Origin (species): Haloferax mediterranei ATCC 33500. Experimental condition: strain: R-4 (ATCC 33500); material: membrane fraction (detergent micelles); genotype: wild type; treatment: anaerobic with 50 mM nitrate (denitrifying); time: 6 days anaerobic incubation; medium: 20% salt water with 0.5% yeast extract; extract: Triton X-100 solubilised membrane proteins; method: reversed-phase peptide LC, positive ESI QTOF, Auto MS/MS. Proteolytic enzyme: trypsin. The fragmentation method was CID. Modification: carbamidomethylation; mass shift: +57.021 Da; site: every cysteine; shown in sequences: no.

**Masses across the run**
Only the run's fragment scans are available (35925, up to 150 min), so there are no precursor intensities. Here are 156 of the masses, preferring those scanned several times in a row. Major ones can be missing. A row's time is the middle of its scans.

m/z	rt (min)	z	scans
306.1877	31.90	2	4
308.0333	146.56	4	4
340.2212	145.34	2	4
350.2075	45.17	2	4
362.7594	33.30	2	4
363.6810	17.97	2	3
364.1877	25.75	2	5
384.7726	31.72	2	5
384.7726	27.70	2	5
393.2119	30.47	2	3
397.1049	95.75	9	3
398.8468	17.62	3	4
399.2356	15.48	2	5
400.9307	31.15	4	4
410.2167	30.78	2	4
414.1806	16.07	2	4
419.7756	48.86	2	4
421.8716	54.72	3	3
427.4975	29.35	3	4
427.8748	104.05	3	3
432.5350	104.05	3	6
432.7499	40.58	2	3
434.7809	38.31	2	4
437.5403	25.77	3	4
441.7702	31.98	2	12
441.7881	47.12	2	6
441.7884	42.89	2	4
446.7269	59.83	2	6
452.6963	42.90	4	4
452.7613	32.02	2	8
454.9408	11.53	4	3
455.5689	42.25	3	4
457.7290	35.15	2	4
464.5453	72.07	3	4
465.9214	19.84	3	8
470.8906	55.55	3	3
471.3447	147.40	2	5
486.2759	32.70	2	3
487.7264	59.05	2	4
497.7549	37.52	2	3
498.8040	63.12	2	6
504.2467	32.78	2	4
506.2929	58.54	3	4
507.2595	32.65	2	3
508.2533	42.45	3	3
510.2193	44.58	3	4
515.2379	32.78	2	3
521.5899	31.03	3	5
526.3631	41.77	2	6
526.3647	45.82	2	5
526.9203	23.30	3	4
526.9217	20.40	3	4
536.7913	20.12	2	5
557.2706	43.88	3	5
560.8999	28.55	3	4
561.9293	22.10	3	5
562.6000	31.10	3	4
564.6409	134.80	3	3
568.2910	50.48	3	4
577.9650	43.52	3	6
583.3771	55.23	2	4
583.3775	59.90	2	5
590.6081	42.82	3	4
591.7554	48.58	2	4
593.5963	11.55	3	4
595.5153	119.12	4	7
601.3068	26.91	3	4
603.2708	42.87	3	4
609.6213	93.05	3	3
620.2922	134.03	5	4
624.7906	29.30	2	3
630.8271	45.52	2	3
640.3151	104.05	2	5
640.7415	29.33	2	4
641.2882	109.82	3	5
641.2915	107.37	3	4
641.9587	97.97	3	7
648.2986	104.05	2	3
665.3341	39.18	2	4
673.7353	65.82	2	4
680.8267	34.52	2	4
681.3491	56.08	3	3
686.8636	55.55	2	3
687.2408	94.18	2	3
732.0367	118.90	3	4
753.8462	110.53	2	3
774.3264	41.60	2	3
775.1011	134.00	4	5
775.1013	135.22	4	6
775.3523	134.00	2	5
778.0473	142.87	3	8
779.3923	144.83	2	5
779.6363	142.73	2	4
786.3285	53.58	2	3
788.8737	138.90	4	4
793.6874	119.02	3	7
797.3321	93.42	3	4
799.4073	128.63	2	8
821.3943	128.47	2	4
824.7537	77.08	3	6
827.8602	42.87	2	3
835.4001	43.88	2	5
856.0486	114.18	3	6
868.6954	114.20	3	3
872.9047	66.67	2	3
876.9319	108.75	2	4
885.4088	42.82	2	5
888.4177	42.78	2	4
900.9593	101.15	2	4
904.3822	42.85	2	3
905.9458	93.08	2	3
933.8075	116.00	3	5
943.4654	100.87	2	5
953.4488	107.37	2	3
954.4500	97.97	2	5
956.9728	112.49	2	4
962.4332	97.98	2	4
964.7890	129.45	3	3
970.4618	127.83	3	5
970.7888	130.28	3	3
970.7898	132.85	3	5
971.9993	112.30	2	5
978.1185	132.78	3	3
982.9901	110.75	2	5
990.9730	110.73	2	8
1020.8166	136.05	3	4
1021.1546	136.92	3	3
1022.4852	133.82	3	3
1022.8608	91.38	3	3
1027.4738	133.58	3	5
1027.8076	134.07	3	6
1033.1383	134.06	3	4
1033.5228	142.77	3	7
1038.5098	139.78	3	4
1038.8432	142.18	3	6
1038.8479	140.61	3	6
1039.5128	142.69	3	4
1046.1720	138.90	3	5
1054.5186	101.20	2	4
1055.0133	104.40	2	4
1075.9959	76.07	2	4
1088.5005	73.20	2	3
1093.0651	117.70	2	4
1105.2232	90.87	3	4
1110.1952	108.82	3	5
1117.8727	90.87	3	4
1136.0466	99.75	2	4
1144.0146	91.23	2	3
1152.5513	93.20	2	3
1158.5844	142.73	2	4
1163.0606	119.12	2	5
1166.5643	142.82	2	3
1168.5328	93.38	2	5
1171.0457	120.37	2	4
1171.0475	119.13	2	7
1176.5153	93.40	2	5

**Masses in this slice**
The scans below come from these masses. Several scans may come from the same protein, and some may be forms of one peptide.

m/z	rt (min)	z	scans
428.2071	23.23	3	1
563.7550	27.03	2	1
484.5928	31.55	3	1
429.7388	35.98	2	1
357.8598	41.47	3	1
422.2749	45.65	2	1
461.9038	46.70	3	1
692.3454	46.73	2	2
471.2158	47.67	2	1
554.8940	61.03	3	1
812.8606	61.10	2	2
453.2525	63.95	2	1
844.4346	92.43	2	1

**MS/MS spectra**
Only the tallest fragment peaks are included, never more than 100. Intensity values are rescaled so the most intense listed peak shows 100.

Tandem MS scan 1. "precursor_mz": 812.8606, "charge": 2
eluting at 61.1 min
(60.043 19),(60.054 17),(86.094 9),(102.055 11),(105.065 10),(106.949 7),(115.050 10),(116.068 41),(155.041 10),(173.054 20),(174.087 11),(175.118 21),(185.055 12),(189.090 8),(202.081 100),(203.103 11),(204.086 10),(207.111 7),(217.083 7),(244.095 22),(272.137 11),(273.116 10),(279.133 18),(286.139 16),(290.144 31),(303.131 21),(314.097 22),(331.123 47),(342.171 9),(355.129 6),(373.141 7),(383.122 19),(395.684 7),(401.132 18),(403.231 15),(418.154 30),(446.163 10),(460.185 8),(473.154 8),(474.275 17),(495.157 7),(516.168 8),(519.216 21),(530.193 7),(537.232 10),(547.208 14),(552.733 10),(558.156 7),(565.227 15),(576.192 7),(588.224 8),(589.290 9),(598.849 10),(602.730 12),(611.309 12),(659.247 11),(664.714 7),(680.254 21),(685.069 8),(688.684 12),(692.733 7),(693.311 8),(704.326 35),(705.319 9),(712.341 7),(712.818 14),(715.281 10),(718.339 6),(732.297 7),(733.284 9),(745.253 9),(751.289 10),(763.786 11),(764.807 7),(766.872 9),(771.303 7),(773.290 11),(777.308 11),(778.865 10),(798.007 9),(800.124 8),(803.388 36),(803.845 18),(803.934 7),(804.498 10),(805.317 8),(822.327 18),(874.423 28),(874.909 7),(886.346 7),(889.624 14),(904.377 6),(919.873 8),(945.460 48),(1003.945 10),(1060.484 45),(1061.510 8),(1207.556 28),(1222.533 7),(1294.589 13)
Candidate: SNESFDAAVDDAIDR
Certainty: confident
Protein: Dodecin (ddeA, I3R815)
Marked peaks: [(86.094, "immonium L/I"), (102.055, "immonium E"), (174.087, "a2"), (175.118, "y1"), (185.055, "b2-NH3"), (202.081, "b2"), (217.083, "int ES"), (272.137, "y2-H2O"), (273.116, "y2-NH3"), (286.139, "int AVD"), (290.144, "y2"), (303.131, "a3"), (314.097, "b3-NH3"), (331.123, "b3"), (401.132, "b4-NH3"), (403.231, "y3"), (418.154, "b4"), (537.232, "a5"), (547.208, "b5-H2O"), (565.227, "b5"), (589.290, "y5"), (680.254, "b6"), (704.326, "y6"), (733.284, "b7-H2O"), (751.289, "b7"), (803.388, "y7"), (803.845, "precursor-H2O++"), (822.327, "b8"), (874.423, "y8"), (904.377, "b9-NH3"), (945.460, "y9"), (1060.484, "y10"), (1207.556, "y11"), (1294.589, "y12")]

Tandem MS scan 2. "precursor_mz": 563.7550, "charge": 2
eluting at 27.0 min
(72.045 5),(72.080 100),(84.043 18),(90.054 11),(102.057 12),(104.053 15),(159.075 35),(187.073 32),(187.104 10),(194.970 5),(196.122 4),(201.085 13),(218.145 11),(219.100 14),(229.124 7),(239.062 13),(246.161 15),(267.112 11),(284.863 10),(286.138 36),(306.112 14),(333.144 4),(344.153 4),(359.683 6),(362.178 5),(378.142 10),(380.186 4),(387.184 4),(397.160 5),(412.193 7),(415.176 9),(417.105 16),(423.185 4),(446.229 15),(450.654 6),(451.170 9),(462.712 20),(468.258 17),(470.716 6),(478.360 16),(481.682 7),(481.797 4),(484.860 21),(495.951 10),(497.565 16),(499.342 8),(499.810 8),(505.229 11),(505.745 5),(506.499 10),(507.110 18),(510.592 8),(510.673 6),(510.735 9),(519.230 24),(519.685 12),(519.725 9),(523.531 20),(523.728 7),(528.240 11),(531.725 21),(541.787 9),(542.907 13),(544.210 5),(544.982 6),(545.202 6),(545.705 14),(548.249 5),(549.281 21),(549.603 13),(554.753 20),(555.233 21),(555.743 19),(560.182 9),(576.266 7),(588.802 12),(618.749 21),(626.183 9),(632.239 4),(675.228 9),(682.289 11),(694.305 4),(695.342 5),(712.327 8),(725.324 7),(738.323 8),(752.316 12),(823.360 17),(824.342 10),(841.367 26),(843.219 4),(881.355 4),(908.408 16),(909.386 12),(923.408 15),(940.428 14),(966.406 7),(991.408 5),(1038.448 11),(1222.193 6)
Candidate: ADVEEHLNEA
Certainty: confident
Protein: Uncharacterized protein (HFX_0482, I3R1V4)
Marked peaks: [(72.045, "y1-H2O"), (72.080, "immonium V"), (84.043, "immonium E-H2O"), (90.054, "y1"), (159.075, "a2"), (187.073, "b2"), (201.085, "y2-H2O"), (219.100, "y2"), (286.138, "b3"), (333.144, "y3"), (415.176, "b4"), (446.229, "y4"), (470.716, "y8++"), (519.230, "b9++"), (519.725, "y9-NH3++"), (528.240, "y9++"), (554.753, "precursor-H2O++"), (555.233, "precursor-NH3++"), (694.305, "y6-H2O"), (712.327, "y6"), (823.360, "y7-H2O"), (824.342, "y7-NH3"), (841.367, "y7"), (908.408, "b8"), (923.408, "y8-NH3"), (940.428, "y8"), (1038.448, "y9-NH3")]

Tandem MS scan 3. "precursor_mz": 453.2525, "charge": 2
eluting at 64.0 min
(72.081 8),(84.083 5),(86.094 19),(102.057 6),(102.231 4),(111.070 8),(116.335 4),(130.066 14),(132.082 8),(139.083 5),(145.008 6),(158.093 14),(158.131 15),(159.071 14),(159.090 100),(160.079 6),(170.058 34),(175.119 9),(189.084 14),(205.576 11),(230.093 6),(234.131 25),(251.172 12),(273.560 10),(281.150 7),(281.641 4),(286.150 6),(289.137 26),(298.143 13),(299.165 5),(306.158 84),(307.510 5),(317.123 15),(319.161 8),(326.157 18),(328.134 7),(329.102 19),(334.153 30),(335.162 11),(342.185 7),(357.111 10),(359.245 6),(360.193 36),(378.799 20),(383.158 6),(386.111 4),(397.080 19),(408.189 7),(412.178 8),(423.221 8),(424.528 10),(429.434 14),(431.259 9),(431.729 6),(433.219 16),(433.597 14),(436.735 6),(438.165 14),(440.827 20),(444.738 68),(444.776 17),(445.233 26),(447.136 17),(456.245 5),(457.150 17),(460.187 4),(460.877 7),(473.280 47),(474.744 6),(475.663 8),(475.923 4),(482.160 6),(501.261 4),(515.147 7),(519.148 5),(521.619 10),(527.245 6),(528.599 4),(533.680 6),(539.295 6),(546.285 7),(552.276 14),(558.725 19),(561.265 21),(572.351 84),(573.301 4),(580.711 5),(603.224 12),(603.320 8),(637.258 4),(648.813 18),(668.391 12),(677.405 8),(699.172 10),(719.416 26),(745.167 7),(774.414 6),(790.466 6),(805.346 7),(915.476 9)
Candidate: WFVIGQR
Certainty: confident
Protein: Uncharacterized protein (HFX_0482, I3R1V4)
Marked peaks: [(72.081, "immonium V"), (86.094, "immonium L/I"), (158.093, "y1-NH3"), (159.090, "immonium W"), (175.119, "y1"), (286.150, "y2-NH3"), (306.158, "a2"), (334.153, "b2"), (342.185, "y3-H2O"), (360.193, "y3"), (433.219, "b3"), (444.738, "precursor-NH3++"), (473.280, "y4"), (572.351, "y5"), (603.320, "b5"), (719.416, "y6")]

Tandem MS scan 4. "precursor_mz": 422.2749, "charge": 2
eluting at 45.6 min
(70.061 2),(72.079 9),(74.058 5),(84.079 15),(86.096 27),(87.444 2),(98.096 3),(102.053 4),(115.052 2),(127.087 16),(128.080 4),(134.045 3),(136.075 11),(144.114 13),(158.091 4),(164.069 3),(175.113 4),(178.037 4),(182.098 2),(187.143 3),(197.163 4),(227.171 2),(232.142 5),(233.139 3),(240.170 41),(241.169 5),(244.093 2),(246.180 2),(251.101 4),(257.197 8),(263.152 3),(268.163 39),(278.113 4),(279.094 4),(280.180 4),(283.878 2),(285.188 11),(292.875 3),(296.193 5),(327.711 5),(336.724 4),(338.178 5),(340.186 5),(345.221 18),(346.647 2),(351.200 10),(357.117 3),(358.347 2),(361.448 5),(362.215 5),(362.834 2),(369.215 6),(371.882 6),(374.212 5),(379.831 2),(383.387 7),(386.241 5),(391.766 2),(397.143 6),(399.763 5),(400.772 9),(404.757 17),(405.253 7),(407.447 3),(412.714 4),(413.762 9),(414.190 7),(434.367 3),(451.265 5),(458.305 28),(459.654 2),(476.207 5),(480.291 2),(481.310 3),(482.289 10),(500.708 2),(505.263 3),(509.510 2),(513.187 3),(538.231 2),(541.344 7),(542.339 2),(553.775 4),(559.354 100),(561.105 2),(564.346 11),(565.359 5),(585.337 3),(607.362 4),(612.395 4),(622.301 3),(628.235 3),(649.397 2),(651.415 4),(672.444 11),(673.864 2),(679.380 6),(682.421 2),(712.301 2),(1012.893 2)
Candidate: K[Carbamyl]ITLIGR
Certainty: fairly confident
Protein: Dodecin (ddeA, I3R815)
Marked peaks: [(86.096, "immonium L/I"), (144.114, "a1"), (158.091, "y1-NH3"), (232.142, "y2"), (257.197, "a2"), (268.163, "b2-NH3"), (280.180, "y5++"), (285.188, "b2"), (336.724, "y6++"), (345.221, "y3"), (369.215, "b3-NH3"), (386.241, "b3"), (413.762, "precursor-NH3++"), (458.305, "y4"), (481.310, "b4-H2O"), (482.289, "b4-NH3"), (541.344, "y5-H2O"), (542.339, "y5-NH3"), (559.354, "y5"), (651.415, "b6-H2O"), (672.444, "y6")]

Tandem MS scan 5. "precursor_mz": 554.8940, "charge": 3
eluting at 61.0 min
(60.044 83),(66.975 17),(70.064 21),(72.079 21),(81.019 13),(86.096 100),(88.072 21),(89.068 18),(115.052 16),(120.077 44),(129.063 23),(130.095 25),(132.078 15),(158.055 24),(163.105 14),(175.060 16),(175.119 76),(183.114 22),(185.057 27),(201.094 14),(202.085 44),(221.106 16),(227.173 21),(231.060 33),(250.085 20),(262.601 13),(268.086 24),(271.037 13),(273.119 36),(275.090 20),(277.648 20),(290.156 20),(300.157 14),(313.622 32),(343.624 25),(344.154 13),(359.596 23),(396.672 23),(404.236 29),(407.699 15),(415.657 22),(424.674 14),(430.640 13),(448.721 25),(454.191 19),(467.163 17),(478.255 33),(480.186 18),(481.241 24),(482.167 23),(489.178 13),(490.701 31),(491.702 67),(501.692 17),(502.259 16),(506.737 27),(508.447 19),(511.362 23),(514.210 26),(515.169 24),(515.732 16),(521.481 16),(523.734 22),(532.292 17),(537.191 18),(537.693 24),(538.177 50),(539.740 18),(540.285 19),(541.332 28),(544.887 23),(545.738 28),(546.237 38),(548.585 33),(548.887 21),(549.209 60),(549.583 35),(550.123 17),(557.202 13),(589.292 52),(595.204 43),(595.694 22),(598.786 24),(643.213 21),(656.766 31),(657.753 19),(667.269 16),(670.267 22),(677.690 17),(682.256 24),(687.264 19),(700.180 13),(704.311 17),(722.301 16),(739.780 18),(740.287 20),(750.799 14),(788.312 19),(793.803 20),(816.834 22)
Candidate: SNESFDAAVDDAIDR and a potassium ion in place of a proton (+37.956 Da), position not fixed by the fragments
Certainty: doubtful
Protein: Dodecin (ddeA, I3R815), if the peptide is right
Marked peaks: [(60.044, "a1"), (72.079, "immonium V"), (86.096, "immonium L/I"), (175.119, "y1"), (185.057, "b2-NH3"), (202.085, "b2"), (273.119, "y2-NH3"), (300.157, "int DAI"), (344.154, "y6-NH3++"), (548.887, "precursor-H2O+++"), (549.209, "precursor-NH3+++"), (589.292, "y5"), (704.311, "y6"), (722.301, "y13-H2O++"), (788.312, "y14++")]

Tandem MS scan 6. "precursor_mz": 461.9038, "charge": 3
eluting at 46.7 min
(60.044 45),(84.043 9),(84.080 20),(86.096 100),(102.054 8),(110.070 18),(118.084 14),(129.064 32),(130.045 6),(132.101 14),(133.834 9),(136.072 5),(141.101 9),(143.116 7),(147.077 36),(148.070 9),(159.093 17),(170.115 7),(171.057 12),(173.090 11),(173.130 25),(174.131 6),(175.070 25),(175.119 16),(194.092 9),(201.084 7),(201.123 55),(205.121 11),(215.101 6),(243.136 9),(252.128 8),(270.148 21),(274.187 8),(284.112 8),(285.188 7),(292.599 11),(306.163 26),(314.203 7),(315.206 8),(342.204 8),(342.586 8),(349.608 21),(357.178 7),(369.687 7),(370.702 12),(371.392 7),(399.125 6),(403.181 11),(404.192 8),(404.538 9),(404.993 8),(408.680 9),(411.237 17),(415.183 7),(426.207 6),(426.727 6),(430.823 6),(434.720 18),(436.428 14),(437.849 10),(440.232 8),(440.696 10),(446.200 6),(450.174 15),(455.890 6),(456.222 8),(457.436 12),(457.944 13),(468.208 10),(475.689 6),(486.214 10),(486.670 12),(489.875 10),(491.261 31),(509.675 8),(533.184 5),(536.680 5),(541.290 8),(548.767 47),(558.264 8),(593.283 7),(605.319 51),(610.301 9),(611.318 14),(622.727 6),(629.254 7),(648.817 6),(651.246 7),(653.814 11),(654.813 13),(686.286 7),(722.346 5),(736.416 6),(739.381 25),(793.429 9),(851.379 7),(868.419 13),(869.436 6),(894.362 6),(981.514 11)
Candidate: SSLDIEGAAEHVR
Certainty: confident
Protein: Uncharacterized protein (HFX_0482, I3R1V4)
Marked peaks: [(60.044, "a1"), (86.096, "immonium L/I"), (102.054, "immonium E"), (110.070, "immonium H"), (147.077, "a2"), (173.130, "int SL-CO"), (174.131, "int SL-CO isotope"), (175.070, "b2"), (175.119, "y1"), (201.123, "int SL"), (270.148, "b3-H2O"), (274.187, "y2"), (306.163, "y5++"), (342.204, "int LDI"), (403.181, "b4"), (415.183, "int DIEG"), (426.207, "y8-NH3++"), (434.720, "y8++"), (455.890, "precursor-H2O+++"), (456.222, "precursor-NH3+++"), (491.261, "y9++"), (548.767, "y10++"), (605.319, "y11++"), (611.318, "y5"), (722.346, "y7-NH3"), (739.381, "y7"), (868.419, "y8"), (981.514, "y9")]

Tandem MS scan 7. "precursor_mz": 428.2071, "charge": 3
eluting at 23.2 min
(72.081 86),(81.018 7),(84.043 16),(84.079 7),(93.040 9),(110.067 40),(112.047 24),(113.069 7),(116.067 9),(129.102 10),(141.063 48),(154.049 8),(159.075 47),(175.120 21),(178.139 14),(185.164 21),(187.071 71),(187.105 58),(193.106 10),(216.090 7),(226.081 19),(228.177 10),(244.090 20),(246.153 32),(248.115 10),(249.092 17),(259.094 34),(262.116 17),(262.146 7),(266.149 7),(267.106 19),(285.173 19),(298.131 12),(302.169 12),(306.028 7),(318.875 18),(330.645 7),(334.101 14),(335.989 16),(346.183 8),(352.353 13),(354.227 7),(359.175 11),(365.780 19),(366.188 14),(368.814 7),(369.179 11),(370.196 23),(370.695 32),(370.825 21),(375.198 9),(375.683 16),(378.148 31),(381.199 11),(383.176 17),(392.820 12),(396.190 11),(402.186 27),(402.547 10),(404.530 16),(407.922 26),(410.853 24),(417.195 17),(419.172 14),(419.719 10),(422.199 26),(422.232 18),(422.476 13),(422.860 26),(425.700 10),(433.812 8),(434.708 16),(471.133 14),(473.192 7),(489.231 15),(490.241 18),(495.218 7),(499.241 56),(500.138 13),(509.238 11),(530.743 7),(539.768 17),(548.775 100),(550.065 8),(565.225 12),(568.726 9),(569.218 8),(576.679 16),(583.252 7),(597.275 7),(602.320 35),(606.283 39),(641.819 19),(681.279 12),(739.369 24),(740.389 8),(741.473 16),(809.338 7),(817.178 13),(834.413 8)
Compared with scan 2, the neutral mass is about 156.10 Da heavier. The peaks in common include scan 2's b2. Moved by the same mass, divided by the ion's charge: scan 2's y1 to 246.153 (y2 here), y2 to 375.198 (y3 here), y4 to 602.320 (y5 here), y8++ to 548.775 (y9++ here), y9++ to 606.283 (y10++ here).
Candidate: ADVEEHLNEAR
Certainty: confident
Protein: Uncharacterized protein (HFX_0482, I3R1V4)
Marked peaks: [(72.081, "immonium V"), (159.075, "a2"), (175.120, "y1"), (187.071, "b2"), (246.153, "y2"), (370.196, "y6++"), (375.198, "y3"), (422.199, "precursor-H2O+++"), (490.241, "y8-H2O++"), (495.218, "int VEEH"), (499.241, "y8++"), (539.768, "y9-H2O++"), (548.775, "y9++"), (597.275, "y10-H2O++"), (602.320, "y5"), (606.283, "y10++"), (681.279, "b6")]

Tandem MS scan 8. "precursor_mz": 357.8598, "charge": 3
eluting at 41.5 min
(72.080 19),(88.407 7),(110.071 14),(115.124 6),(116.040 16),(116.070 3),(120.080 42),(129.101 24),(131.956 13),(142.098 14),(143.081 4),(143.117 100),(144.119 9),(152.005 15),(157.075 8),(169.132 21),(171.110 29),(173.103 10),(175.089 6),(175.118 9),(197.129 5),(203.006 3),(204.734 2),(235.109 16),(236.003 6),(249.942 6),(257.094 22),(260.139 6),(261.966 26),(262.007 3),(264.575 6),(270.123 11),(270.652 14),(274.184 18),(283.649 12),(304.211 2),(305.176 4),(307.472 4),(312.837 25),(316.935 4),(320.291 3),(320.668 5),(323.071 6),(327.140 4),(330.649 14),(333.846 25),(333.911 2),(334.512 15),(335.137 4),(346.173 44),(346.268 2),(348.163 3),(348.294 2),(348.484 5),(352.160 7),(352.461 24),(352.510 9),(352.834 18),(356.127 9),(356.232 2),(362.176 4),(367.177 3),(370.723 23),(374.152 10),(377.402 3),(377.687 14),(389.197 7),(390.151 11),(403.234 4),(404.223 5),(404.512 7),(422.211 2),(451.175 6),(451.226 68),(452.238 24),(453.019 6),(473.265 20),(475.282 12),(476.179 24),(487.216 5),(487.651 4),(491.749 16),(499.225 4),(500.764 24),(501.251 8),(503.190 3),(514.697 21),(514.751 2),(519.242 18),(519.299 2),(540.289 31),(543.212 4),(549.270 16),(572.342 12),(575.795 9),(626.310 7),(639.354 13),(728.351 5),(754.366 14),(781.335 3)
Candidate: AVFDVHEVR
Certainty: confident
Protein: Membrane associated metalloprotease (HFX_1944, I3R5Y0)
Marked peaks: [(72.080, "immonium V"), (110.071, "immonium H"), (120.080, "immonium F"), (143.117, "a2"), (144.119, "a2 isotope"), (171.110, "b2"), (175.118, "y1"), (270.652, "y4++"), (274.184, "y2"), (352.160, "int DVH"), (403.234, "y3"), (451.226, "y7++"), (491.749, "y8-H2O++"), (499.225, "int FDVH"), (500.764, "y8++"), (540.289, "y4"), (639.354, "y5")]

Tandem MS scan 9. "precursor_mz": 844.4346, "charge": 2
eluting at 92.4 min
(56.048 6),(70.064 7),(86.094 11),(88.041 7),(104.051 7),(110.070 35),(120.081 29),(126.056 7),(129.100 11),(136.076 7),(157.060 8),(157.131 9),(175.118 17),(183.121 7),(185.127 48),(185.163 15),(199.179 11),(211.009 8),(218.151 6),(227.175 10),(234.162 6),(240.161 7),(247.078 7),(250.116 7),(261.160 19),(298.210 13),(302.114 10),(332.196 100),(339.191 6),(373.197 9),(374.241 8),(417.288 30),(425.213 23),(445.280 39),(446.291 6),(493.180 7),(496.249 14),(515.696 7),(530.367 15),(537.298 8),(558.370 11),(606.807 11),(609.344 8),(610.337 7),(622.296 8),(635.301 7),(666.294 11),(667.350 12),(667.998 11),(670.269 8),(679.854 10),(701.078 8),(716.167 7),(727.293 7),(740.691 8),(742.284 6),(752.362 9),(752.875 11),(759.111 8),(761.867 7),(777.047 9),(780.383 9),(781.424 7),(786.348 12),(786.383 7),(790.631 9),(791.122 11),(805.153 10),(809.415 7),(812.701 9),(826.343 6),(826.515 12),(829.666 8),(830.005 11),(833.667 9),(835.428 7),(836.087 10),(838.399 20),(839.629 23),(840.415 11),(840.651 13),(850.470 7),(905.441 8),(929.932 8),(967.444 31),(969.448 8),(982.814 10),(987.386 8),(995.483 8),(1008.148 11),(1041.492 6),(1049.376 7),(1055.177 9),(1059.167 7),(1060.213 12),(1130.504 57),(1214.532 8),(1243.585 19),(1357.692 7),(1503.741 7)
Candidate: ALFILYENDLASYR
Certainty: confident
Protein: Transcription factor E (tfeA, I3R3U0)
Marked peaks: [(86.094, "immonium L/I"), (120.081, "immonium F"), (136.076, "immonium Y"), (157.131, "a2"), (175.118, "y1"), (185.127, "b2"), (332.196, "b3"), (374.241, "int LFI"), (425.213, "y3"), (445.280, "b4"), (496.249, "y4"), (530.367, "a5"), (558.370, "b5"), (609.344, "y5"), (622.296, "y10++"), (835.428, "precursor-H2O++"), (838.399, "y7"), (850.470, "b7"), (967.444, "y8"), (1130.504, "y9"), (1243.585, "y10"), (1503.741, "y12")]

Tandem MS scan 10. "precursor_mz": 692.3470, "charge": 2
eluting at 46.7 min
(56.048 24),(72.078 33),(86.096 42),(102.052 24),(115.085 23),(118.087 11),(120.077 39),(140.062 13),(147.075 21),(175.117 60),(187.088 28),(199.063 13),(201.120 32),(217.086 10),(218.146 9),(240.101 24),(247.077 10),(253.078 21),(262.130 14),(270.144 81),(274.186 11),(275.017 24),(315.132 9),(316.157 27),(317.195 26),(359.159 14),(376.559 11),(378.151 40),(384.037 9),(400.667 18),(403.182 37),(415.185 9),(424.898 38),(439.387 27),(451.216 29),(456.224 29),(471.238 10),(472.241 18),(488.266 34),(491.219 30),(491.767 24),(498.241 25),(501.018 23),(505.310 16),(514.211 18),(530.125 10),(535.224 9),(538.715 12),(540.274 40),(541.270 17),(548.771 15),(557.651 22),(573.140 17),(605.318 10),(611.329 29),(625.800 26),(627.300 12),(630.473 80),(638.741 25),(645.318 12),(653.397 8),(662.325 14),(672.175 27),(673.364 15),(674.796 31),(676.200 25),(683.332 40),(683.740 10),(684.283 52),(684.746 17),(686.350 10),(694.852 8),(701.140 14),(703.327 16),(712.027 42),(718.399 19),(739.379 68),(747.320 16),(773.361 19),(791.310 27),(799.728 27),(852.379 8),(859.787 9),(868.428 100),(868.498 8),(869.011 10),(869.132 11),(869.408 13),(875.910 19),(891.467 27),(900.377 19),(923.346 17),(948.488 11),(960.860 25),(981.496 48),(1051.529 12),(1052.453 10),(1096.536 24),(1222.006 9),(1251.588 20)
The same neutral mass as scan 6, at another charge and at about the same time. Recurring here: scan 6's y1, y2, y5, y7, y8, y9, y10++ and y11++.
Candidate: SSLDIEGAAEHVR
Certainty: confident
Protein: Uncharacterized protein (HFX_0482, I3R1V4)
Marked peaks: [(72.078, "immonium V"), (86.096, "immonium L/I"), (147.075, "a2"), (175.117, "y1"), (270.144, "b3-H2O"), (274.186, "y2"), (403.182, "b4"), (548.771, "y10++"), (605.318, "y11++"), (611.329, "y5"), (627.300, "b6-H2O"), (645.318, "b6"), (683.332, "precursor-H2O++"), (739.379, "y7"), (773.361, "b8"), (868.428, "y8"), (981.496, "y9"), (1096.536, "y10")]

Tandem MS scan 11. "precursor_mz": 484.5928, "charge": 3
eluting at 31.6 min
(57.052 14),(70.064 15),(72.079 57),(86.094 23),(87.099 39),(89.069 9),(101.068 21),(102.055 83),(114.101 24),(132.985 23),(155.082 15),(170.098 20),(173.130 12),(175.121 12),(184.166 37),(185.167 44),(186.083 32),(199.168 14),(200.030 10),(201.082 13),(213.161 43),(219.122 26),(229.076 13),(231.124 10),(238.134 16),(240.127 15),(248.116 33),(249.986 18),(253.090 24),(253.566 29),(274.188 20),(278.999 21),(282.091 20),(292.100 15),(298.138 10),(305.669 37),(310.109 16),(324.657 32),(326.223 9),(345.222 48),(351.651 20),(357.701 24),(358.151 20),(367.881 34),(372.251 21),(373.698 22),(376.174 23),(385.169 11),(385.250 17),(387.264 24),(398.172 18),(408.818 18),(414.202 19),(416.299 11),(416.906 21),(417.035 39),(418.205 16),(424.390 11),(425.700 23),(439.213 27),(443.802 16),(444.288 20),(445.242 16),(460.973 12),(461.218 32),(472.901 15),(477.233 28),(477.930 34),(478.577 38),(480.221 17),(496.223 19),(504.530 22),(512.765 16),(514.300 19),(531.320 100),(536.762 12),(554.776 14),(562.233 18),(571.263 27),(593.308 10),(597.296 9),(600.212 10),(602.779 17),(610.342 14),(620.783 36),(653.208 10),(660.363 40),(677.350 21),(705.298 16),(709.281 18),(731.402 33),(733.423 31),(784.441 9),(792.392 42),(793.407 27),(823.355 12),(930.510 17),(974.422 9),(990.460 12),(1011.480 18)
Candidate: VLGHDAQAESVAVR
Certainty: confident
Protein: ABC transporter ATP-binding protein (ccmA, I3R8X5)
Marked peaks: [(72.079, "immonium V"), (86.094, "immonium L/I"), (102.055, "immonium E"), (175.121, "y1"), (185.167, "a2"), (213.161, "b2"), (274.188, "y2"), (345.222, "y3"), (444.288, "y4"), (461.218, "b9++"), (478.577, "precursor-H2O+++"), (496.223, "b10-NH3++"), (514.300, "y5-NH3"), (531.320, "y5"), (593.308, "b6"), (660.363, "y6"), (731.402, "y7"), (792.392, "b8"), (930.510, "y9"), (990.460, "b10-H2O")]

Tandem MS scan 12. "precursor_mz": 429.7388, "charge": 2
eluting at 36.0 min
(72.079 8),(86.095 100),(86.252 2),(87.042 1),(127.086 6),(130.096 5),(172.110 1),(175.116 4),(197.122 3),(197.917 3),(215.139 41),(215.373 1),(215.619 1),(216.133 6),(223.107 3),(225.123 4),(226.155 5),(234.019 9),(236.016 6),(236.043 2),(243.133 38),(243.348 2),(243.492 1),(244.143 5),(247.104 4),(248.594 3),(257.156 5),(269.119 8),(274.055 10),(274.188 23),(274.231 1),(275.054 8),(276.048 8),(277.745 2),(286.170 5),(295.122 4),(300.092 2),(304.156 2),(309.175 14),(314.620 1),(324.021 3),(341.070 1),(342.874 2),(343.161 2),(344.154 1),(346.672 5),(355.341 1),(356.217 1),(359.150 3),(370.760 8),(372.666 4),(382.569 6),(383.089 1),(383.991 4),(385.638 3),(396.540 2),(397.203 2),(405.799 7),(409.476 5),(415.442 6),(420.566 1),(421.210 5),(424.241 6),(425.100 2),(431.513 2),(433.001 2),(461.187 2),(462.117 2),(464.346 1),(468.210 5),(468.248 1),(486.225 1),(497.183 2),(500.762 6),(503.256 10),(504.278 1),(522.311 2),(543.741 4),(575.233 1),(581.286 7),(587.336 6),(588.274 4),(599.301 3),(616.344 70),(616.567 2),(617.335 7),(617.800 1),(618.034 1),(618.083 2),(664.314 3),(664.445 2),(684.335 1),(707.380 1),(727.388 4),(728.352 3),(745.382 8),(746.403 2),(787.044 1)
Candidate: LELNDVR
Certainty: leaning
Protein: Transcription factor E (tfeA, I3R3U0), if the peptide is right
Marked peaks: [(72.079, "immonium V"), (86.095, "immonium L/I"), (175.116, "y1"), (215.139, "a2"), (225.123, "b2-H2O"), (243.133, "b2"), (257.156, "y2-NH3"), (274.188, "y2"), (343.161, "int LND"), (356.217, "b3"), (486.225, "y4-NH3"), (503.256, "y4"), (616.344, "y5"), (728.352, "y6-NH3"), (745.382, "y6")]

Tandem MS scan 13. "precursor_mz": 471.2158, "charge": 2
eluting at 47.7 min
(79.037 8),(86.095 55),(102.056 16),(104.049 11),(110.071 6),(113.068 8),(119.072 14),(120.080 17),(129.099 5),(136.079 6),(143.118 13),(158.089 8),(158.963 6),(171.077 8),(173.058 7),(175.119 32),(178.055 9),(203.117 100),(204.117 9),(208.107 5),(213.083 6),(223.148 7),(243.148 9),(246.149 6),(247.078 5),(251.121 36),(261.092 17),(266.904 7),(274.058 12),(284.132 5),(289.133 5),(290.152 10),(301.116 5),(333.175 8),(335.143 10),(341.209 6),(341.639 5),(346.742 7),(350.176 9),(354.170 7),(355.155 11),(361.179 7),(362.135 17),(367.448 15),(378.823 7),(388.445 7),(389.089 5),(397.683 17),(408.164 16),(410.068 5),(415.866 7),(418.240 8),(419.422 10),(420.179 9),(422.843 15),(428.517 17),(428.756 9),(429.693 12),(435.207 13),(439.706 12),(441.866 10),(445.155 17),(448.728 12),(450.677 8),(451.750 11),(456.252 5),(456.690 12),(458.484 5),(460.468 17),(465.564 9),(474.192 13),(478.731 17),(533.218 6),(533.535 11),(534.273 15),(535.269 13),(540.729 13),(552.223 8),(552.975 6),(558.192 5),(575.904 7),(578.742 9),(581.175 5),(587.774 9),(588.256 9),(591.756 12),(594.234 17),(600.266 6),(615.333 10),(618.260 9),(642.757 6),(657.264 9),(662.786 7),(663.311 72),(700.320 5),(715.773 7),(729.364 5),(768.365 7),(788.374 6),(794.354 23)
Candidate: FMEVEMR
Certainty: fairly confident
Protein: Dihydroneopterin aldolase (mptD, I3R1V6)
Marked peaks: [(102.056, "immonium E"), (120.080, "immonium F"), (175.119, "y1"), (251.121, "a2"), (289.133, "y2-NH3"), (397.683, "y6++"), (408.164, "b3"), (435.207, "y3"), (534.273, "y4"), (618.260, "b5-H2O"), (663.311, "y5"), (794.354, "y6")]

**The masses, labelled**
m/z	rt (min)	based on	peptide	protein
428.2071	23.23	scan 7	ADVEEHLNEAR	Uncharacterized protein (I3R1V4)
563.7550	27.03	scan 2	ADVEEHLNEA	Uncharacterized protein (I3R1V4)
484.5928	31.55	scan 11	VLGHDAQAESVAVR	ccmA
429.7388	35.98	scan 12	LELNDVR (uncertain)	tfeA, if the peptide is right
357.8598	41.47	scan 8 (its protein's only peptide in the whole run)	AVFDVHEVR	Membrane associated metalloprotease (I3R5Y0) (rests on one peptide)
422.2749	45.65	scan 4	K[Carbamyl]ITLIGR	ddeA
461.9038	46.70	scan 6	SSLDIEGAAEHVR	Uncharacterized protein (I3R1V4)
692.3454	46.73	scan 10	SSLDIEGAAEHVR	Uncharacterized protein (I3R1V4)
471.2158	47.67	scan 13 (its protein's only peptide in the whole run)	FMEVEMR	mptD (rests on one peptide)
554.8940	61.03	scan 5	SNESFDAAVDDAIDR with a potassium ion in place of a proton (+37.956 Da) (unlocalised) (only a guess)	ddeA, if the peptide is right
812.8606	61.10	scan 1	SNESFDAAVDDAIDR	ddeA
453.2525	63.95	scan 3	WFVIGQR	Uncharacterized protein (I3R1V4)
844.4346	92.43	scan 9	ALFILYENDLASYR	tfeA

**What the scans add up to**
- Scans 1 and 4: 2 peptides of Dodecin (ddeA, I3R815). These scans cover residues 5-26 of its 68 residues. Scan 5 may belong here too.
- Scans 2, 3, 6, 7 and 10: 4 peptides of Uncharacterized protein (HFX_0482, I3R1V4). These scans cover residues 21-31, 57-69 and 74-80 of its 149 residues.